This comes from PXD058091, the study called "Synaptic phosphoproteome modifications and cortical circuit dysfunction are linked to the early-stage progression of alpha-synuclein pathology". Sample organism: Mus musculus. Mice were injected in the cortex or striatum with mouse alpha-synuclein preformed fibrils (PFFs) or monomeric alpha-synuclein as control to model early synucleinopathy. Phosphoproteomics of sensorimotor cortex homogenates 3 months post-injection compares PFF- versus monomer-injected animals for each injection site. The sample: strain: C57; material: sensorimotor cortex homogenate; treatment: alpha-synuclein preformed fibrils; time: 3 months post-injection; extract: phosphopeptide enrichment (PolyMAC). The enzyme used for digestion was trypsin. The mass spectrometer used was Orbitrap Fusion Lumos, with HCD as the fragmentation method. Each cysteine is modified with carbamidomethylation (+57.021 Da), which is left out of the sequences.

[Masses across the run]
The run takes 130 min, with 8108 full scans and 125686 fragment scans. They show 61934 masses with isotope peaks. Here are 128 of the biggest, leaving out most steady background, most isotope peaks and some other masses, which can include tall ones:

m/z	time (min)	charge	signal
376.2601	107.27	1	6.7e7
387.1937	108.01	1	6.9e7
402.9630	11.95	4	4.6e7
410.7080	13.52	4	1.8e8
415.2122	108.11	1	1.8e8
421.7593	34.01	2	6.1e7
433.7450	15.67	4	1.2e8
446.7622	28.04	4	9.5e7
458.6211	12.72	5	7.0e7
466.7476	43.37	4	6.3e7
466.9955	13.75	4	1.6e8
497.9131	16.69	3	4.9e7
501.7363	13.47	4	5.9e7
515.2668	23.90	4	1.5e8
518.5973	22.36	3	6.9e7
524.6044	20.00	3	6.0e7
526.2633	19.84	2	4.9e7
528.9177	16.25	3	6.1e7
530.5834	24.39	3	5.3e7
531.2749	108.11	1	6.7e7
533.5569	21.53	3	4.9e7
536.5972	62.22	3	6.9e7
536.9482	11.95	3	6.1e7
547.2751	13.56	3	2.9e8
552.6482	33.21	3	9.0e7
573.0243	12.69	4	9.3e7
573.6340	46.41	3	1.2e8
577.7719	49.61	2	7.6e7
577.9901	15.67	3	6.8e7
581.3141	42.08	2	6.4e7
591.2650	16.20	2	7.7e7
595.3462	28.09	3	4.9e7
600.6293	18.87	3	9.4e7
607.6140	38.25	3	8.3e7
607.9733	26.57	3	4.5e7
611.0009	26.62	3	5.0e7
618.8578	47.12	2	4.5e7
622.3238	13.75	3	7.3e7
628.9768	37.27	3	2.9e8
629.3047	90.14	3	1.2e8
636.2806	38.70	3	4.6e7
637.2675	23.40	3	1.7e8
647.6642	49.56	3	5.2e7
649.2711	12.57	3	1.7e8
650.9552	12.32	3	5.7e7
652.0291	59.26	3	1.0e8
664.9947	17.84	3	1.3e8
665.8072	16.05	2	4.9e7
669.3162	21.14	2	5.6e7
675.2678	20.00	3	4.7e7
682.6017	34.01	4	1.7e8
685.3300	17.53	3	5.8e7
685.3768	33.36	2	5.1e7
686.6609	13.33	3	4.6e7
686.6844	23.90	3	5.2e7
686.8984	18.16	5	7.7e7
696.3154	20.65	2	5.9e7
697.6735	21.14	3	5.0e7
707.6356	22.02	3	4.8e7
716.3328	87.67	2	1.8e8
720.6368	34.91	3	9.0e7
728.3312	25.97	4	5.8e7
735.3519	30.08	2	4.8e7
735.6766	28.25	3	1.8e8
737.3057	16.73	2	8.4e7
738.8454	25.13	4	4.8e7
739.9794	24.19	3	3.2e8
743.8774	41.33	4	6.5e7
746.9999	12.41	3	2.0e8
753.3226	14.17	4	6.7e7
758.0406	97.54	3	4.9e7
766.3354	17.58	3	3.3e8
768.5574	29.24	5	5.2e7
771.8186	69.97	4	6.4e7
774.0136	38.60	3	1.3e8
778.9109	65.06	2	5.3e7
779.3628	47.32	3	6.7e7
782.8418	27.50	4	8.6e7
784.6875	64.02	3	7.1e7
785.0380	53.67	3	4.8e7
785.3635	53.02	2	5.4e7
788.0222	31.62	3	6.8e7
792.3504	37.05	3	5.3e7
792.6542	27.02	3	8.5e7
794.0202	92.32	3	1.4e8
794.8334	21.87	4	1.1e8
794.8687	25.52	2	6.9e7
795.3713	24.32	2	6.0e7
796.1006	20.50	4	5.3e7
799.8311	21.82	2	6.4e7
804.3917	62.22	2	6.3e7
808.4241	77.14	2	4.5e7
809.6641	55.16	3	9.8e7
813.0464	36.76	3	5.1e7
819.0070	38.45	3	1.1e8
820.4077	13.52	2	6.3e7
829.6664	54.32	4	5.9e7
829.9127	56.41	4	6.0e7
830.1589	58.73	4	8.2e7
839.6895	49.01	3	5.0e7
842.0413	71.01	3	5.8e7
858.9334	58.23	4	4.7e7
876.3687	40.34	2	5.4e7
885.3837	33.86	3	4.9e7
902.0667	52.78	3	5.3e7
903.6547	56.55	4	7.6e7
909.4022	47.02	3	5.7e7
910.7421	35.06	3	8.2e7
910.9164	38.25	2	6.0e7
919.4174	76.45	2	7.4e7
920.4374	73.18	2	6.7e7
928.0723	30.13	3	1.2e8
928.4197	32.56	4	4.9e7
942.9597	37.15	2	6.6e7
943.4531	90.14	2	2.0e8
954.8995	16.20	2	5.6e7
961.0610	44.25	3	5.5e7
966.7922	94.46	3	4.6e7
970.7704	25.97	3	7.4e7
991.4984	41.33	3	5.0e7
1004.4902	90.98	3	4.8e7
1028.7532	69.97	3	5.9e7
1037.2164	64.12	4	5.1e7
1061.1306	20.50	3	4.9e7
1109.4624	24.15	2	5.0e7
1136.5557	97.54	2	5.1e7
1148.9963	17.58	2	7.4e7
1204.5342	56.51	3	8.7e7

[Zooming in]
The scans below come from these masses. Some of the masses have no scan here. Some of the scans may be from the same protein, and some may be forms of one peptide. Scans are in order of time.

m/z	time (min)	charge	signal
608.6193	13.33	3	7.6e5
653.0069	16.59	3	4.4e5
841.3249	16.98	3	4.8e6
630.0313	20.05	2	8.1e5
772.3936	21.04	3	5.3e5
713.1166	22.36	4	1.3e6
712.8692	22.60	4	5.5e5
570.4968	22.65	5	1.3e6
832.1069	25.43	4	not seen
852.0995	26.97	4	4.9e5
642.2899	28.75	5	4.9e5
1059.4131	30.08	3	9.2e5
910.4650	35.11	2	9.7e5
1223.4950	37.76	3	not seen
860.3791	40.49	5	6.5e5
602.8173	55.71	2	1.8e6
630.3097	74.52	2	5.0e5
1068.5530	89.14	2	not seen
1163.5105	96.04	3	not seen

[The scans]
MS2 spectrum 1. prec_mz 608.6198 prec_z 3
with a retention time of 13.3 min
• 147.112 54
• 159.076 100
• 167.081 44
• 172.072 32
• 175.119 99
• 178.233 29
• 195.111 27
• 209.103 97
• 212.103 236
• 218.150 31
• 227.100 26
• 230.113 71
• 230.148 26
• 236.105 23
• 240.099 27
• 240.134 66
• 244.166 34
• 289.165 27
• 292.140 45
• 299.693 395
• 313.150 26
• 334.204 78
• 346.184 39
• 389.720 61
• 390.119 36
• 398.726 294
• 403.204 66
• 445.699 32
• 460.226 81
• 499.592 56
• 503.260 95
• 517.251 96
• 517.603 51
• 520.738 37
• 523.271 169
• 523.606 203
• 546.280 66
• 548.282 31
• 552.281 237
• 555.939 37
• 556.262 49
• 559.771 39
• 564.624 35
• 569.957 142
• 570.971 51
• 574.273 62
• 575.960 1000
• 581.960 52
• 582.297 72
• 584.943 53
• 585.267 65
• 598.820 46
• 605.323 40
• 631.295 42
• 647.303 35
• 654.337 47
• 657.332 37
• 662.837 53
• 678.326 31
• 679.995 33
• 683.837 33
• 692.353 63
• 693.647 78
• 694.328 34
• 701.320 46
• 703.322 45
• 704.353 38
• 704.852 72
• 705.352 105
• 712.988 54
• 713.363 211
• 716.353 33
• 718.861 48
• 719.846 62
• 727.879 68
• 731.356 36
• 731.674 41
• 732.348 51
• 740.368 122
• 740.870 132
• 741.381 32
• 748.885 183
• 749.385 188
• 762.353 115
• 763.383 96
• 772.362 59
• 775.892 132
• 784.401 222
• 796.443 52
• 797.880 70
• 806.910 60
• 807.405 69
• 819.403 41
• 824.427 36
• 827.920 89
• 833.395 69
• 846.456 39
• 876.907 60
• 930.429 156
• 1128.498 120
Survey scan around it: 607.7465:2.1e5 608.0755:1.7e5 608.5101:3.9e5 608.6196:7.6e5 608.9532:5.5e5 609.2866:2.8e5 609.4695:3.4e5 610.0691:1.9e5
Fragment matches:
  175.119 y1 +R
  289.165 y3 +GG
  346.184 y4 +G
  403.204 y5 +G
  460.226 y6 +G
  517.251 y7 +G
  574.273 y8 +G
  692.353 y16-H3PO4²⁺
  796.443 b6-H2O
  398.726 b6-H2O²⁺
  605.323 b11-H3PO4²⁺
  575.960 precursor-H3PO4³⁺
  172.072 int. GGG
Best match: WRFPARPGTT[Phospho]GGGGGGGR (prob. 55%); else WRFPARPGT[Phospho]TGGGGGGGR (prob. 35%)
The doubt is over which residue is modified.
Protein: Histone-lysine N-methyltransferase 2A (Kmt2a, P55200)

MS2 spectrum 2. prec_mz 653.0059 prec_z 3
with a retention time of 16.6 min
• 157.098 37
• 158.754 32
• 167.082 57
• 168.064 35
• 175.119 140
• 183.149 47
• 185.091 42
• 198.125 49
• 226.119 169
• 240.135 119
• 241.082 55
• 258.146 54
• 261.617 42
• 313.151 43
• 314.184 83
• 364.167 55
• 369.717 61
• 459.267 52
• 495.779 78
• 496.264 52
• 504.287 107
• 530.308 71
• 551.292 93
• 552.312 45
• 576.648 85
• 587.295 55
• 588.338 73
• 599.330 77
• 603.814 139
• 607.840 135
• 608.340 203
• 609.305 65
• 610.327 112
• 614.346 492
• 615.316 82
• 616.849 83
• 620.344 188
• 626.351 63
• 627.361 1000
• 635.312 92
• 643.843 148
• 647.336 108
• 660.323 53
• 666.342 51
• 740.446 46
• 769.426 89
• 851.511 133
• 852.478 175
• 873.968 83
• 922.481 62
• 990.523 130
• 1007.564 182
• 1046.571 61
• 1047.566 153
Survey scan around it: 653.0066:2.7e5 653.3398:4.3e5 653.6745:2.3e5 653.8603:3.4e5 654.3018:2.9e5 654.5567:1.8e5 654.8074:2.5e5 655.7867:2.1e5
Fragment matches:
  175.119 y1 +R
  459.267 y5
  530.308 y6 +A
  627.361 y7 +P
  314.184 y7²⁺
  852.478 y9 +PQ
  615.316 y18³⁺
  851.511 b8
  610.327 y7-NH3
  1007.564 b10-H3PO4
  504.287 b10-H3PO4²⁺
  616.849 b12-H3PO4²⁺
  183.149 a2
  620.344 precursor-H3PO4³⁺
  647.336 precursor-NH3³⁺
  198.125 int. PQ-CO
  226.119 int. PQ
  240.135 int. PAA
Best match: LPGRTPTKSS[Phospho]PQPAAAAAR (prob. 70%); else LPGRTPTKS[Phospho]SPQPAAAAAR (prob. 15%)
The doubt is over which residue is modified.
Protein: RIKEN cDNA B630019K06 gene (B630019K06Rik, Q7TNS5)

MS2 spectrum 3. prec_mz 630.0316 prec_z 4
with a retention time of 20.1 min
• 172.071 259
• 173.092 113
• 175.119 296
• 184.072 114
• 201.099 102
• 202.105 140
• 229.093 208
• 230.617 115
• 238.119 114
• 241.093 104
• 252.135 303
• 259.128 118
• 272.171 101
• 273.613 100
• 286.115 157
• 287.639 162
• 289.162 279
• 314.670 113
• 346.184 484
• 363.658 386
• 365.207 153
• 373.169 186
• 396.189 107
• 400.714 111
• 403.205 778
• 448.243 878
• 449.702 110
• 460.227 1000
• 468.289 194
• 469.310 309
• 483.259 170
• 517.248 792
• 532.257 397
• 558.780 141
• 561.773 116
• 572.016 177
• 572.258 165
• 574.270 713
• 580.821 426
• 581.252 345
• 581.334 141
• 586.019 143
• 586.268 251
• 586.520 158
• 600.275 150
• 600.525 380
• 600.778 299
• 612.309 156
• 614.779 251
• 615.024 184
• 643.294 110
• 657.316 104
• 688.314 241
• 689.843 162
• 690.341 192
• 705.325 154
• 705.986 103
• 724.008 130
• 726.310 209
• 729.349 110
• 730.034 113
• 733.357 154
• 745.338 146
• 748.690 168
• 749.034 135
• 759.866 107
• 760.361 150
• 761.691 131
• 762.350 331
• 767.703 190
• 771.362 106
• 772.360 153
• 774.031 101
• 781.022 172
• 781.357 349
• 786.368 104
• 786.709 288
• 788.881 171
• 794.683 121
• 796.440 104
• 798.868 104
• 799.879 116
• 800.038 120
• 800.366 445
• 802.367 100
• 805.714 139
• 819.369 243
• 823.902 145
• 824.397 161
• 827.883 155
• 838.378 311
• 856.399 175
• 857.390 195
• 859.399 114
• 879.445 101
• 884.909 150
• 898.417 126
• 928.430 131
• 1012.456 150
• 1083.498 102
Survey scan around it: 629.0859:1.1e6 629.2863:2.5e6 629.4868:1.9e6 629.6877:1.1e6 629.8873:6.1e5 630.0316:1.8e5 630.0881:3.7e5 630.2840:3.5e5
Fragment matches:
  175.119 y1 +R
  289.162 y3 +GG
  346.184 y4 +G
  403.205 y5 +G
  202.105 y5²⁺
  460.227 y6 +G
  230.617 y6²⁺
  517.248 y7 +G
  259.128 y7²⁺
  574.270 y8 +G
  287.639 y8²⁺
  1083.498 b8-H3PO4
  172.071 int. GGG
  229.093 int. GGGG
Best match: AHS[Phospho]CRWRFPARPGTT[Phospho]GGGGGGGR as its M+2 isotope (prob. 40%); else AHS[Phospho]CRWRFPARPGT[Phospho]TGGGGGGGR as its M+2 isotope (prob. 35%); else AHSCRWRFPARPGT[Phospho]T[Phospho]GGGGGGGR as its M+2 isotope (prob. 15%)
The doubt is over which residue is modified.
Protein: Histone-lysine N-methyltransferase 2A (Kmt2a, P55200)

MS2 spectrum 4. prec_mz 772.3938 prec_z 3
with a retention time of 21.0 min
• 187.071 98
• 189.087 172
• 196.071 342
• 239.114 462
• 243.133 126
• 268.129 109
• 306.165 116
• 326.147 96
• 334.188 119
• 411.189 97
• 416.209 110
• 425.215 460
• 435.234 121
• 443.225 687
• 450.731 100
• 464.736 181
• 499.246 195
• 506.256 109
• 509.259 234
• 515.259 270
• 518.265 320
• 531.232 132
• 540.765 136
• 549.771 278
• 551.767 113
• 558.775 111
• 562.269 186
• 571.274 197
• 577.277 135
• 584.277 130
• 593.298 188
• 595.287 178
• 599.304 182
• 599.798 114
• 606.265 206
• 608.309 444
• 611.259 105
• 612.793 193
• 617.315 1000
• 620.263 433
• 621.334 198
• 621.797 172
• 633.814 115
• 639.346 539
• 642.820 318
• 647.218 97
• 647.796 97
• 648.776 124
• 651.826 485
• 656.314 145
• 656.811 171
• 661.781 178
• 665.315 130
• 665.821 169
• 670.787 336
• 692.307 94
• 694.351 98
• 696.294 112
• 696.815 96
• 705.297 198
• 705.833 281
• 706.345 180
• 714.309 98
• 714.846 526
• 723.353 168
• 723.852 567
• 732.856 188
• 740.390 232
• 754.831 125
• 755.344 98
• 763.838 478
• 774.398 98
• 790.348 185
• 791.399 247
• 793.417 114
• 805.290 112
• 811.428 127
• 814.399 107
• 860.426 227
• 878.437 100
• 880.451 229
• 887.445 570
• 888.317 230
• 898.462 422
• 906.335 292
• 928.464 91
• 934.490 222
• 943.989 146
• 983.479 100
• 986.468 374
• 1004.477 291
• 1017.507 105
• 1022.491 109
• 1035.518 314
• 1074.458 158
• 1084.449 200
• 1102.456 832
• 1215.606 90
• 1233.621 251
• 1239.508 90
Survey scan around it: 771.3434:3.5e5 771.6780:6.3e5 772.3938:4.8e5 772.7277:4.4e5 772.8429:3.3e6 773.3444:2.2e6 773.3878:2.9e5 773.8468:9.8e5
Fragment matches:
  416.209 y9²⁺
  928.464 y10 +P
  464.736 y10²⁺
  515.259 y11²⁺ +T
  723.852 y16²⁺
  1215.606 b13
  506.256 y11-H2O²⁺
  714.846 y16-H2O²⁺
Best match: AAIQEGSVLASSTATPEAAPGATSK (prob. 60%)
Protein: Speedy/RINGO cell cycle regulator family, member E4C (Spdye4c, I6XKQ3), if the peptide is right

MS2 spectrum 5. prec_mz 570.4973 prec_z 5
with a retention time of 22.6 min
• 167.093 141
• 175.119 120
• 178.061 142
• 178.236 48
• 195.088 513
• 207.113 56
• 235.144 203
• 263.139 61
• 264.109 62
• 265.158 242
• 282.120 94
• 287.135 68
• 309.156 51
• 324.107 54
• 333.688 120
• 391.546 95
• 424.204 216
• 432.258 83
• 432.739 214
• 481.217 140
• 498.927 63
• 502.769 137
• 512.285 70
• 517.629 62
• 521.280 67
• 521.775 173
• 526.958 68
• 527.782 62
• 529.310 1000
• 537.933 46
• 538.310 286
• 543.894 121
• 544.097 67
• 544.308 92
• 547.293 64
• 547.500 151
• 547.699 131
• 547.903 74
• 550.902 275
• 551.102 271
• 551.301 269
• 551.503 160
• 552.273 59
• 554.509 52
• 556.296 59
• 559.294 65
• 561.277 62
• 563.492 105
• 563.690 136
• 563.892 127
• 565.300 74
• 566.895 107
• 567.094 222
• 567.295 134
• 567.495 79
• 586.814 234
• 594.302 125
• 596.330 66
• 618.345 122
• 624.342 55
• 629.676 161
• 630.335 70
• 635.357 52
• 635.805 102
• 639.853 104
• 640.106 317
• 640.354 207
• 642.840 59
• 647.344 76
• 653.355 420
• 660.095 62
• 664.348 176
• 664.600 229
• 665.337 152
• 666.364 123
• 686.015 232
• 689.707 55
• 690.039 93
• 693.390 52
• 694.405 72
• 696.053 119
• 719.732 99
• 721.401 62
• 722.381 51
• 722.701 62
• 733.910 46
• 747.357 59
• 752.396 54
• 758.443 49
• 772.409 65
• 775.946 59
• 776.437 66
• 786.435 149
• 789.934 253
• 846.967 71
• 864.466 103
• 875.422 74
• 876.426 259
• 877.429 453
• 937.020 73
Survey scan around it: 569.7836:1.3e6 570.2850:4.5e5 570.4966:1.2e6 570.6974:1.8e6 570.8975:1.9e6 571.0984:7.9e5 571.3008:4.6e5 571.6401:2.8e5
Fragment matches:
  175.119 y1 +R
  432.258 y4 +GTV
  529.310 y5 +P
  265.158 y5²⁺
  666.364 y6 +H
  333.688 y6²⁺
  864.466 y8 +PT
  432.739 y8²⁺
  635.805 y12²⁺
  424.204 y12³⁺
  686.015 y19³⁺
  752.396 y21³⁺ +AK
  195.088 b2 +GH
  282.120 b3 +S
  481.217 b5 +AQ
  594.302 b6 +I
  665.337 b7 +A
  721.401 b14²⁺
  789.934 b15²⁺ +H
  526.958 b15³⁺
  512.285 y5-NH3
  502.769 y10-H3PO4²⁺
  586.814 y12-H3PO4²⁺
  264.109 b3-H2O
  167.093 a2
  550.902 precursor-H3PO4⁵⁺
  566.895 precursor-H2O⁵⁺
  567.094 precursor-NH3⁵⁺
  287.135 int. SAQ
  551.102 precursor-H3PO4⁵⁺ M+1
  551.301 precursor-H3PO4⁵⁺ M+2
  551.503 precursor-H3PO4⁵⁺ M+3
  567.295 precursor-NH3⁵⁺ M+1
  567.495 precursor-NH3⁵⁺ M+2
Best match: GHSAQIAKPIRPGQHPAAS[Phospho]PTHPGTVR (prob. 99%)
Protein: Kinesin-1 heavy chain (Kif5b, Q61768)

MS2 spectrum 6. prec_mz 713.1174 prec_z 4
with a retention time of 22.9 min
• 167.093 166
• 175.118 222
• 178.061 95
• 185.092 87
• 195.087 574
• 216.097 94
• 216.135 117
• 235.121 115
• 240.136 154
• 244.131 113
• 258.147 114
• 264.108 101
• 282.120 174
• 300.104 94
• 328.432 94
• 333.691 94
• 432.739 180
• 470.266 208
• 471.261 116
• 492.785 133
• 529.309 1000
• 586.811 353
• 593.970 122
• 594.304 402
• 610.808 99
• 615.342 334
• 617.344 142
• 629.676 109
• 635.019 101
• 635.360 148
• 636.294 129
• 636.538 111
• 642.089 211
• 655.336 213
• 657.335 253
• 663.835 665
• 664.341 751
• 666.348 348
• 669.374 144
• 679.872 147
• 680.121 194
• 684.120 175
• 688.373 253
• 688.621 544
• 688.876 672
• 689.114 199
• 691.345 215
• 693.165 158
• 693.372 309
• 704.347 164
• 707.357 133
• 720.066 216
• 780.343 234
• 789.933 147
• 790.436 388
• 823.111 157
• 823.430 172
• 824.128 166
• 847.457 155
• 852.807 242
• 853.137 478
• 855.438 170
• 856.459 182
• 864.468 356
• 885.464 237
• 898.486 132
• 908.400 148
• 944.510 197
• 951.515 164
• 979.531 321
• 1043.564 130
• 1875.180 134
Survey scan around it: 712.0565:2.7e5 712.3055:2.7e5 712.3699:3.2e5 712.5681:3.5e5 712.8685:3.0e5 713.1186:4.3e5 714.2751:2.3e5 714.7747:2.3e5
Fragment matches:
  175.118 y1 +R
  529.309 y5
  333.691 y6²⁺ +H
  864.468 y8 +PT
  432.739 y8²⁺
  856.459 y24³⁺
  885.464 y25³⁺ +S
  195.087 b2 +GH
  282.120 b3 +S
  594.304 b6 +AQI
  789.933 b15²⁺
  847.457 y8-NH3
  586.811 y12-H3PO4²⁺
  655.336 y13-H3PO4²⁺
  979.531 y19-H3PO4²⁺
  1043.564 y20-H3PO4²⁺
  264.108 b3-H2O
  167.093 a2
  688.373 precursor-H3PO4⁴⁺
  240.136 int. PAA
  258.147 int. GTV
  688.621 precursor-H3PO4⁴⁺ M+1
  688.876 precursor-H3PO4⁴⁺ M+2
  790.436 b15²⁺ M+1
Best match: GHSAQIAKPIRPGQHPAAS[Phospho]PTHPGTVR as its M+1 isotope (prob. 90%)
Protein: Kinesin-1 heavy chain (Kif5b, Q61768)

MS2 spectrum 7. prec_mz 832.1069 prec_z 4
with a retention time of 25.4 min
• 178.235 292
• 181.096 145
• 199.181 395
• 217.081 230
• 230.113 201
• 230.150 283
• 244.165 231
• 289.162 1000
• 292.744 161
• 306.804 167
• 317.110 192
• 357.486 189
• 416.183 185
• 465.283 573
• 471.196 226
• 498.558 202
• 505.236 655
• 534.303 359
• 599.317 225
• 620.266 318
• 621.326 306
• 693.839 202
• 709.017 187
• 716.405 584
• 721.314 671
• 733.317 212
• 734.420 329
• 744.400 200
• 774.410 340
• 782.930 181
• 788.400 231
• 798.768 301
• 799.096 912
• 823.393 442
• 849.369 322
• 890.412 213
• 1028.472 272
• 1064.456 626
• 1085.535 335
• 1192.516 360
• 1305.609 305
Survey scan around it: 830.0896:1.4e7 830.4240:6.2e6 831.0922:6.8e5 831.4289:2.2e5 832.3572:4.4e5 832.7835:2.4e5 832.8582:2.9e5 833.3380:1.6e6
Fragment matches:
  289.162 y3 +GGR
  505.236 y5 +TD
  620.266 y6 +D
  721.314 y7 +T
  849.369 y8 +Q
  1064.456 y10 +SQ
  1192.516 y11 +Q
  1305.609 y12 +L
  230.150 b2 +TK
  621.326 b5 +EYV
  416.183 y8-H2O²⁺
Best match: TKEYVS[Phospho]NDATQSDDEEKLQSQQTDTDGGR (prob. 40%); else TKEYVSNDATQS[Phospho]DDEEKLQSQQTDTDGGR (prob. 25%); else TKEYVSNDAT[Phospho]QSDDEEKLQSQQTDTDGGR (prob. 25%)
The doubt is over which residue is modified.
Protein: WD repeat-containing protein 44 (Wdr44, Q6NVE8)

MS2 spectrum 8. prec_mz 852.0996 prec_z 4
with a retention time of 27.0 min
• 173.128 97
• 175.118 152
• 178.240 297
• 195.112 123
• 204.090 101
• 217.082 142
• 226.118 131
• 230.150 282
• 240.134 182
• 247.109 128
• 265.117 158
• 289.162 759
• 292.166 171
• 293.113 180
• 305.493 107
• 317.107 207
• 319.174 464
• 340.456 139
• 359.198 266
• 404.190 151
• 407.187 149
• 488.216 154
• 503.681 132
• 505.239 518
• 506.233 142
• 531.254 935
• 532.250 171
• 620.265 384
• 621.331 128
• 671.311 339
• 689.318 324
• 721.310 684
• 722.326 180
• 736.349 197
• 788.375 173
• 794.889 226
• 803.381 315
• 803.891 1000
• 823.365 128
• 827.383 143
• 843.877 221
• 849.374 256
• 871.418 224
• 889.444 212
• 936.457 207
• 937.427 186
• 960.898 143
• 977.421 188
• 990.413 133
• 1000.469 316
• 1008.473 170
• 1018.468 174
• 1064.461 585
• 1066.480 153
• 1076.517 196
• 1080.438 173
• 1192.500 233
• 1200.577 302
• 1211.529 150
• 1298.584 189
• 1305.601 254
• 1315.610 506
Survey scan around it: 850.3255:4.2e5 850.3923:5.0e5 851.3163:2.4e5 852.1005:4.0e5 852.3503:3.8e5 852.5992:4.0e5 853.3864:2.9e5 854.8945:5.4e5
Fragment matches:
  175.118 y1 +R
  289.162 y3 +GG
  404.190 y4 +D
  505.239 y5 +T
  620.265 y6 +D
  721.310 y7 +T
  849.374 y8 +Q
  977.421 y9 +Q
  1064.461 y10 +S
  1192.500 y11 +Q
  1305.601 y12 +L
  230.150 b2 +TK
  359.198 b3 +E
  621.331 b5 +YV
  937.427 b8 +SND
  1008.473 b9 +A
  488.216 y5-NH3
  317.107 int. SND
Best match: TKEYVSNDAT[Phospho]QS[Phospho]DDEEKLQSQQTDTDGGR (prob. 90%)
Protein: WD repeat-containing protein 44 (Wdr44, Q6NVE8)

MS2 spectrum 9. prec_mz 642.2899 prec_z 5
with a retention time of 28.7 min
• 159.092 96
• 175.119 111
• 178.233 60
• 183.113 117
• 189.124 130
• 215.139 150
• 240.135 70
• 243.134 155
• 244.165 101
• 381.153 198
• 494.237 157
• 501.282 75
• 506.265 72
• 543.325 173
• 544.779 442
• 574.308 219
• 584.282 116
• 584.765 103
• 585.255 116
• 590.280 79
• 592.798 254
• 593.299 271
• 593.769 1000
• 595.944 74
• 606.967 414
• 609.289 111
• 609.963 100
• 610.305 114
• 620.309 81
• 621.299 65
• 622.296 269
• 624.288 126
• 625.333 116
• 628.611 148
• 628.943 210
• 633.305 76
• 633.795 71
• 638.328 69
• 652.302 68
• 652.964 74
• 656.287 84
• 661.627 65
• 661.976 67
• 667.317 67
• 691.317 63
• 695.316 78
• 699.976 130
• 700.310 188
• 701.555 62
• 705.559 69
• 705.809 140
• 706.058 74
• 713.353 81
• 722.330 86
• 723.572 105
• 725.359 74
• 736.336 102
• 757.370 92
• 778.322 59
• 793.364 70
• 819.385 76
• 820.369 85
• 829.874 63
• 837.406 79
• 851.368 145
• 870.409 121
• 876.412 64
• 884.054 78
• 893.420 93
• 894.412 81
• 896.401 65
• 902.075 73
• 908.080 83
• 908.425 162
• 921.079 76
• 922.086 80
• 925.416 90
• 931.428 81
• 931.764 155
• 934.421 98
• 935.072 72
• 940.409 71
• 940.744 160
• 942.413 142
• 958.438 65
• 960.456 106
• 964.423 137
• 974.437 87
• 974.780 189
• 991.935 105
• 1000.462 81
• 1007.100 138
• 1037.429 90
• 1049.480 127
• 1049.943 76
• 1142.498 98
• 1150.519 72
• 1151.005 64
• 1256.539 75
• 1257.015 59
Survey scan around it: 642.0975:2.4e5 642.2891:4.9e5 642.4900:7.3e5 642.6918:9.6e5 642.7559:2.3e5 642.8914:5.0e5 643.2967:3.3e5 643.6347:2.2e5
Fragment matches:
  189.124 y2 +VA
  381.153 b3 +DQH
  494.237 b4 +L
  622.296 b5 +Q
  942.413 b16²⁺
  628.611 b16³⁺
  991.935 b17²⁺ +V
  661.627 b17³⁺
  699.976 b18³⁺ +D
  1142.498 b20²⁺ +AD
  1256.539 b22²⁺ +NN
  940.409 b25³⁺ +HLG
  1007.100 b27³⁺ +AE
  713.353 b12-H3PO4²⁺
  893.420 b16-H3PO4²⁺
  1000.462 b18-H3PO4²⁺
  1150.519 b21-H3PO4²⁺
  628.943 b16³⁺ M+1
  700.310 b18³⁺ M+1
  940.744 b25³⁺ M+1
Best match: DQHLQPS[Phospho]KDHRTSASDVDADNNHLGAEVA (prob. 50%); else DQHLQPSKDHRT[Phospho]SASDVDADNNHLGAEVA (prob. 15%); else DQHLQPSKDHRTS[Phospho]ASDVDADNNHLGAEVA (prob. 15%); else DQHLQPSKDHRTSAS[Phospho]DVDADNNHLGAEVA (prob. 5%)
The doubt is over which residue is modified.
Protein: Semaphorin-4A (Sema4a, Q62178)

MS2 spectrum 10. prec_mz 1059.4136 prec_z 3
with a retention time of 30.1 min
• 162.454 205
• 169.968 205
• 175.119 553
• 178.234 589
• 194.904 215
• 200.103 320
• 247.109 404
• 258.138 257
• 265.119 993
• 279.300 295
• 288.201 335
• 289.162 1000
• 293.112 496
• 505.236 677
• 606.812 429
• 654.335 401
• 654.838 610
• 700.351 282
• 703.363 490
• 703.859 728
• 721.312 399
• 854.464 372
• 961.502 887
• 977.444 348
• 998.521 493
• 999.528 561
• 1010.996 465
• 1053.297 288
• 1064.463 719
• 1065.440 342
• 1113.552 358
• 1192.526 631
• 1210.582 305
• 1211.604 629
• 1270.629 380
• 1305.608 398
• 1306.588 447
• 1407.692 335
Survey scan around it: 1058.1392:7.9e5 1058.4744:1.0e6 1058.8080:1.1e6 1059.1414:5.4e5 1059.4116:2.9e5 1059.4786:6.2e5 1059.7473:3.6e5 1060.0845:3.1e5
Fragment matches:
  175.119 y1 +R
  289.162 y3 +GG
  505.236 y5 +TD
  721.312 y7 +TD
  977.444 y9 +QQ
  1064.463 y10 +S
  1192.526 y11 +Q
  1305.608 y12 +L
  293.112 b2 +EY
  265.119 a2
Best match: EYVS[Phospho]NDATQS[Phospho]DDEEKLQSQQTDTDGGR (prob. 35%); else EYVS[Phospho]NDAT[Phospho]QSDDEEKLQSQQTDTDGGR (prob. 25%); else EYVSNDAT[Phospho]QS[Phospho]DDEEKLQSQQTDTDGGR (prob. 20%)
The doubt is over which residue is modified.
Protein: WD repeat-containing protein 44 (Wdr44, Q6NVE8)

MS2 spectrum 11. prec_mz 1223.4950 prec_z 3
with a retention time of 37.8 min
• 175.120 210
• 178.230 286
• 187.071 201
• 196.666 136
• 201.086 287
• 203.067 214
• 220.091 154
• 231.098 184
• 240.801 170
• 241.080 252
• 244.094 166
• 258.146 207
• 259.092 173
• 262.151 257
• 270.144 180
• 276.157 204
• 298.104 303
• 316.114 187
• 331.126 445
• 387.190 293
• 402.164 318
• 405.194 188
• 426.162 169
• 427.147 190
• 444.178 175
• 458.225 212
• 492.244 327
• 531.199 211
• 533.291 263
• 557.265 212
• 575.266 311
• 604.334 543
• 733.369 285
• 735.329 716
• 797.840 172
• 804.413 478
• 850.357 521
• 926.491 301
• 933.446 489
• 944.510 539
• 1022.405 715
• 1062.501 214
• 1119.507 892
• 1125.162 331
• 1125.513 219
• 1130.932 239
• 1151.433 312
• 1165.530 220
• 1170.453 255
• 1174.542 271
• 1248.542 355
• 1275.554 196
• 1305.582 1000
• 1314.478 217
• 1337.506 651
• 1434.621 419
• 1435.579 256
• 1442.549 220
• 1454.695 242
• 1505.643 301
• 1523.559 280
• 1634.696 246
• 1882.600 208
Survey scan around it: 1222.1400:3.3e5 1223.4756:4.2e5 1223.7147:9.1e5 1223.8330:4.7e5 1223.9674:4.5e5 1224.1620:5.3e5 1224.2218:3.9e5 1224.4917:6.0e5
Fragment matches:
  175.120 y1 +R
  262.151 y2 +S
  492.244 y4 +TE
  735.329 y7 +GGE
  850.357 y8 +D
  1022.405 y10 +GD
  1151.433 y11 +E
  1337.506 y13 +GE
  1523.559 y15 +GE
  1314.478 y25²⁺
  575.266 b6
  944.510 b9 +LKQ
  557.265 b6-H2O
  926.491 b9-H2O
  244.094 int. GEG
  270.144 int. PTA
  298.104 int. EGE-H2O
  316.114 int. EGE
Best match: LSESSALKQPAT[Phospho]PTAAES[Phospho]SEGEGEEGDDGGETESR (prob. 35%); else LSESSALKQPAT[Phospho]PTAAESS[Phospho]EGEGEEGDDGGETESR (prob. 25%); else LSESSALKQPAT[Phospho]PT[Phospho]AAESSEGEGEEGDDGGETESR (prob. 20%)
The doubt is over which residue is modified.
Protein: ATPase WRNIP1 (Wrnip1, Q91XU0), if the peptide is right

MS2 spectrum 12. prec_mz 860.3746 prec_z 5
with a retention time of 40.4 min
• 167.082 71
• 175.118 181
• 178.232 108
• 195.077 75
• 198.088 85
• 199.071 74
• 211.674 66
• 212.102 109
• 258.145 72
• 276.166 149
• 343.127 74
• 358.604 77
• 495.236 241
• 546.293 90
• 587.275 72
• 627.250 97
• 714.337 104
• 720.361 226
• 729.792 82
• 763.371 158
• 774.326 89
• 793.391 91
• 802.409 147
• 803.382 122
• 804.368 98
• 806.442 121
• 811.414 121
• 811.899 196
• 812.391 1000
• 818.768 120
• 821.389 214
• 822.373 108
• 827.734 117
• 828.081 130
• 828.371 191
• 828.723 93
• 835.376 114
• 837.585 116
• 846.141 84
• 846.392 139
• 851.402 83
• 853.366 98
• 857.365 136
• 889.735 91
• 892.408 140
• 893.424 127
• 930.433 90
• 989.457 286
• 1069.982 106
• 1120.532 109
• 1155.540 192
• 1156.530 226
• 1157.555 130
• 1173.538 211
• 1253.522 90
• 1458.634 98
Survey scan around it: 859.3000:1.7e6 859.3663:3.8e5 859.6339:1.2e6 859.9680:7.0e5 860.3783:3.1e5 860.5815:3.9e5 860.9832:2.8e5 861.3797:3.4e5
Fragment matches:
  175.118 y1 +R
  546.293 y5
  720.361 y7 +SS
  835.376 y8 +D
  892.408 y9 +G
  989.457 y10 +P
  495.236 y10²⁺
  1173.538 y12 +PS
  587.275 y12²⁺
  212.102 b2 +NP
  821.389 b8
  1155.540 y12-H2O
  1156.530 y12-NH3
  195.077 b2-NH3
  803.382 b8-H2O
  804.368 b8-NH3
  793.391 a8
Best match: NPGSTNHIPFHEDS[Phospho]PCGSQNSSEHSVIKPSPGDSSGNLSR as its M+1 isotope (prob. 20%); else NPGSTNHIPFHEDSPCGSQN[Deamidated]SSEHSVIKPS[Phospho]PGDSSGNLSR (prob. 5%)
Protein: WD repeat-containing protein 47 (Wdr47, Q8CGF6), if the peptide is right

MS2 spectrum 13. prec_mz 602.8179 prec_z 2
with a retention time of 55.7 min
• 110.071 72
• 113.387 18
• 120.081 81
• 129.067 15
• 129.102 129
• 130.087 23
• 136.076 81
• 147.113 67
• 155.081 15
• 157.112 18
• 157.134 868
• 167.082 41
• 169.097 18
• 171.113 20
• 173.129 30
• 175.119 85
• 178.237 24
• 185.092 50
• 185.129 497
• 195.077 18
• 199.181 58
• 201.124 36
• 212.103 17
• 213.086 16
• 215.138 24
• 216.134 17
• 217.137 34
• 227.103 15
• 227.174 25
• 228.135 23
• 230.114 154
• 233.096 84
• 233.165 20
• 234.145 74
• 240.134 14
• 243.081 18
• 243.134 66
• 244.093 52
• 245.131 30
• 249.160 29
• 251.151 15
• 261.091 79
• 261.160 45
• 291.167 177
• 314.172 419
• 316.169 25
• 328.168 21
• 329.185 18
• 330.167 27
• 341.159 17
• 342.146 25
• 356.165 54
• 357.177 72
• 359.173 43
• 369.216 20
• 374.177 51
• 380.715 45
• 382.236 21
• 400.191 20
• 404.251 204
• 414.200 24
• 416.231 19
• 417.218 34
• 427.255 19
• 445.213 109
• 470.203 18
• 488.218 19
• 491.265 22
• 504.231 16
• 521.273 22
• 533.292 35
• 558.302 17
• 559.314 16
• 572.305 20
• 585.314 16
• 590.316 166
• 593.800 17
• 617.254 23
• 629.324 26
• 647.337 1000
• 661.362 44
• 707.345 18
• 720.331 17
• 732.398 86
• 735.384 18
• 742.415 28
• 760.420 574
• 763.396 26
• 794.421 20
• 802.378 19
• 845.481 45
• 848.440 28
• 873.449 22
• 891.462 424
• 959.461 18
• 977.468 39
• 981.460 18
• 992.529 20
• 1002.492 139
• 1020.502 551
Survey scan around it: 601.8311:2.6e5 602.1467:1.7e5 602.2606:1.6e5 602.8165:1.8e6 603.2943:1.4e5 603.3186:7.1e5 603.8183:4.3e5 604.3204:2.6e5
Fragment matches:
  147.113 y1 +K
  234.145 y2 +S
  291.167 y3 +G
  404.251 y4 +L
  533.292 y5 +E
  590.316 y6 +G
  647.337 y7 +G
  760.420 y8 +L
  380.715 y8²⁺
  891.462 y9 +M
  1020.502 y10 +E
  185.129 b2 +AI
  314.172 b3 +E
  445.213 b4 +M
  558.302 b5 +L
  129.102 y1-H2O
  130.087 y1-NH3
  216.134 y2-H2O
  572.305 y6-H2O
  629.324 y7-H2O
  742.415 y8-H2O
  873.449 y9-H2O
  1002.492 y10-H2O
  157.134 a2
  417.218 a4
  171.113 int. LG
  215.138 int. IE-CO
  217.137 int. ML-CO
  228.135 int. LGG
  233.096 int. EM-CO
  243.081 int. EM-H2O
  243.134 int. IE
  244.093 int. GGE
  245.131 int. ML
  261.091 int. EM
  356.165 int. IEM-H2O
  357.177 int. LGGE
  359.173 int. MLGG
  374.177 int. IEM
Best match: AIEMLGGELGSK (prob. 99%)
Protein: Fumarate hydratase, mitochondrial (Fh, P97807)

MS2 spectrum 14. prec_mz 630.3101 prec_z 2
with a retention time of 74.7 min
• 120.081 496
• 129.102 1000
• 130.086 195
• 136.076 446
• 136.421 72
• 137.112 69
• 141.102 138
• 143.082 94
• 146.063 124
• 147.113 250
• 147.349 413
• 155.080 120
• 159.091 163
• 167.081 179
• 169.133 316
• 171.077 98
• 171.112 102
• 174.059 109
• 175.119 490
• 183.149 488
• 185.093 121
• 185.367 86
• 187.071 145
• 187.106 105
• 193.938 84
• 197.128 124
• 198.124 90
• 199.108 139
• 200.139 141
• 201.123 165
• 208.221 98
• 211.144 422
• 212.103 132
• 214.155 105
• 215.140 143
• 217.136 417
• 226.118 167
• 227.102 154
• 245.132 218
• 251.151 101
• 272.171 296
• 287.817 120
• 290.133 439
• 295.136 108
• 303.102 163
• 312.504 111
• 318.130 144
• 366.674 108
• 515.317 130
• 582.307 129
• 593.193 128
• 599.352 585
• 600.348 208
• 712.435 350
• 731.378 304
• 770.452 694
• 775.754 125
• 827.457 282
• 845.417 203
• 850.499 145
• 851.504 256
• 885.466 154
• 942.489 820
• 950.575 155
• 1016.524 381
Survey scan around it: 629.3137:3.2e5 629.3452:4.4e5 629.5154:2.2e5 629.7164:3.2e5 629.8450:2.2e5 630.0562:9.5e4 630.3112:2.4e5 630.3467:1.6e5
Fragment matches:
  175.119 y1 +R
  599.352 y5
  712.435 y6 +L
  827.457 y7 +D
  942.489 y8 +D
  318.130 b2 +MW
  290.133 a2
  159.091 imm W
Best match: MWDDLPEVVR (prob. 85%)
Protein: D-beta-hydroxybutyrate dehydrogenase, mitochondrial (Bdh1, Q80XN0)

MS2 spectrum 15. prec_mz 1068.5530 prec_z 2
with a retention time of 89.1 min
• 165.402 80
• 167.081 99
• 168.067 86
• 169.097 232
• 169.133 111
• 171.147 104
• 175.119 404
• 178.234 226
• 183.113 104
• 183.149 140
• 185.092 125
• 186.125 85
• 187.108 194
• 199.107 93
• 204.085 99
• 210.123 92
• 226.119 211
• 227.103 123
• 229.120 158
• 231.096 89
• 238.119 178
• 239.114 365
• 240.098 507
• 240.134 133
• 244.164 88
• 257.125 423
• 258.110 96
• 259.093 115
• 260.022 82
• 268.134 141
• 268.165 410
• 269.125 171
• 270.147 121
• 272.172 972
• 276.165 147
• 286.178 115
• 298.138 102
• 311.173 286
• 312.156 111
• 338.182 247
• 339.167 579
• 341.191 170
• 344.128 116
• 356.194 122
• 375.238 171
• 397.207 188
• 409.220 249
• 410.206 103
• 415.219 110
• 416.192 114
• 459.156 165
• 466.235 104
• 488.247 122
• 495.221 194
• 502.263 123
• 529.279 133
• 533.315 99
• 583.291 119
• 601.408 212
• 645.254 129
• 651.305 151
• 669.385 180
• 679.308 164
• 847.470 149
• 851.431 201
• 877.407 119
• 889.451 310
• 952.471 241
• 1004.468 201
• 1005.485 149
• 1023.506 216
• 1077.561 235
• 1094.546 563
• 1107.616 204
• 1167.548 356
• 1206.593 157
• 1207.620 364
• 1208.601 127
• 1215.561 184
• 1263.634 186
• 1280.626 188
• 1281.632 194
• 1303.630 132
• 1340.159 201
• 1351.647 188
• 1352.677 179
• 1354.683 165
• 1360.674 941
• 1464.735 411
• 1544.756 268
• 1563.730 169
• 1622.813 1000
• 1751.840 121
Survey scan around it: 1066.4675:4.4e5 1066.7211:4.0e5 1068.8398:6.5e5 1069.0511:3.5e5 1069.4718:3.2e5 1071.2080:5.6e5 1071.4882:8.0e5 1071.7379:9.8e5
Fragment matches:
  175.119 y1 +R
  488.247 y4 +SPE
  651.305 y5 +Y
  851.431 y7 +SL
  952.471 y8 +T
  1023.506 y9 +A
  1094.546 y10 +A
  1207.620 y11 +I
  1354.683 y12 +F
  1622.813 y15 +PGN
  1751.840 y16 +E
  187.108 b2 +VS
  286.178 b3 +V
  1005.485 y9-H2O
  169.097 b2-H2O
  268.165 b3-H2O
  269.125 int. PGN
  415.219 int. SVVE
  416.192 int. PGNF
  529.279 int. PGNFI
Best match: VSVVEPGNFIAATSLYSPER (prob. 98%)
Protein: D-beta-hydroxybutyrate dehydrogenase, mitochondrial (Bdh1, Q80XN0)

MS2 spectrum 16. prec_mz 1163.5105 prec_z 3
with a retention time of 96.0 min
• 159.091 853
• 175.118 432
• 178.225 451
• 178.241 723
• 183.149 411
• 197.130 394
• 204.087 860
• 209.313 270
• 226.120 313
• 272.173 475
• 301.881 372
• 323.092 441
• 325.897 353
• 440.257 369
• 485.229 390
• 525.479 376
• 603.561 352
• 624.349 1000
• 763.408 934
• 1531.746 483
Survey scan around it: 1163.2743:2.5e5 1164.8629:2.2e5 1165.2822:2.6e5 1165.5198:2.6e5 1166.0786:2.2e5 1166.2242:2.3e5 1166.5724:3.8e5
Fragment matches:
  175.118 y1 +R
  272.173 y2 +P
  440.257 y4 +PA
  624.349 y6 +PS
  763.408 b7
  1531.746 b13
  159.091 imm W
Best match: LLEQAHAPWLWDAWGPDSPSDS[Phospho]SAS[Phospho]PSPAPR (prob. 10%); else LLEQAHAPWLWDAWGPDS[Phospho]PSDSSAS[Phospho]PSPAPR (prob. 10%); else LLEQAHAPWLWDAWGPDSPSDSS[Phospho]AS[Phospho]PSPAPR (prob. 10%); else LLEQAHAPWLWDAWGPDSPS[Phospho]DSSAS[Phospho]PSPAPR (prob. 5%)
The doubt is over which residue is modified.
Protein: Centriole, cilia and spindle-associated protein (Ccsap, Q8QZT2), if the peptide is right

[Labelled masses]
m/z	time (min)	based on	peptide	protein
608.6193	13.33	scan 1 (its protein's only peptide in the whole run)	WRFPARPGTT[Phospho]GGGGGGGR (site uncertain)	Kmt2a (rests on one peptide)
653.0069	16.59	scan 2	LPGRTPTKSS[Phospho]PQPAAAAAR (site uncertain)	RIKEN cDNA B630019K06 gene (Q7TNS5)
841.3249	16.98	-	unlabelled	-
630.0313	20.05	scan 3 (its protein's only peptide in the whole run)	AHS[Phospho]CRWRFPARPGTT[Phospho]GGGGGGGR as its M+2 isotope (site uncertain)	Kmt2a (rests on one peptide)
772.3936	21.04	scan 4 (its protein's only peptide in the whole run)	AAIQEGSVLASSTATPEAAPGATSK (uncertain)	Spdye4c, if the peptide is right (rests on one peptide)
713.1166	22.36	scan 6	GHSAQIAKPIRPGQHPAAS[Phospho]PTHPGTVR as its M+1 isotope	Kif5b
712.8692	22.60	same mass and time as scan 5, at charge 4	GHSAQIAKPIRPGQHPAAS[Phospho]PTHPGTVR	Kif5b
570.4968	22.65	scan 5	GHSAQIAKPIRPGQHPAAS[Phospho]PTHPGTVR	Kif5b
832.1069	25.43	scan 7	TKEYVS[Phospho]NDATQSDDEEKLQSQQTDTDGGR (site uncertain)	Wdr44
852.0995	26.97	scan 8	TKEYVSNDAT[Phospho]QS[Phospho]DDEEKLQSQQTDTDGGR	Wdr44
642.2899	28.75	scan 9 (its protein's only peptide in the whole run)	DQHLQPS[Phospho]KDHRTSASDVDADNNHLGAEVA (site uncertain)	Sema4a (rests on one peptide)
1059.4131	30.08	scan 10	EYVS[Phospho]NDATQS[Phospho]DDEEKLQSQQTDTDGGR (site uncertain)	Wdr44
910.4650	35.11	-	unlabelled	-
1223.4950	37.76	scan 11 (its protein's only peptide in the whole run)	LSESSALKQPAT[Phospho]PTAAES[Phospho]SEGEGEEGDDGGETESR (only a guess)	Wrnip1, if the peptide is right (rests on one peptide)
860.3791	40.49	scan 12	NPGSTNHIPFHEDS[Phospho]PCGSQNSSEHSVIKPSPGDSSGNLSR as its M+1 isotope (only a guess)	Wdr47, if the peptide is right
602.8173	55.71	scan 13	AIEMLGGELGSK	Fh
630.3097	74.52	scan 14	MWDDLPEVVR	Bdh1
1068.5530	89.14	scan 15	VSVVEPGNFIAATSLYSPER	Bdh1
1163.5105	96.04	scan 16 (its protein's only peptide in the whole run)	LLEQAHAPWLWDAWGPDSPSDS[Phospho]SAS[Phospho]PSPAPR (only a guess)	Ccsap, if the peptide is right (rests on one peptide)

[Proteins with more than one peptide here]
- Scans 1 and 3: 2 peptides of Histone-lysine N-methyltransferase 2A (Kmt2a, P55200). These scans cover residues 2-24 of its 3966 residues.
- Scans 7, 8 and 10: 2 peptides of WD repeat-containing protein 44 (Wdr44, Q6NVE8). These scans cover residues 394-422 of its 915 residues.
- Scans 14 and 15: 2 peptides of D-beta-hydroxybutyrate dehydrogenase, mitochondrial (Bdh1, Q80XN0). These scans cover residues 233-252 and 260-269 of its 343 residues.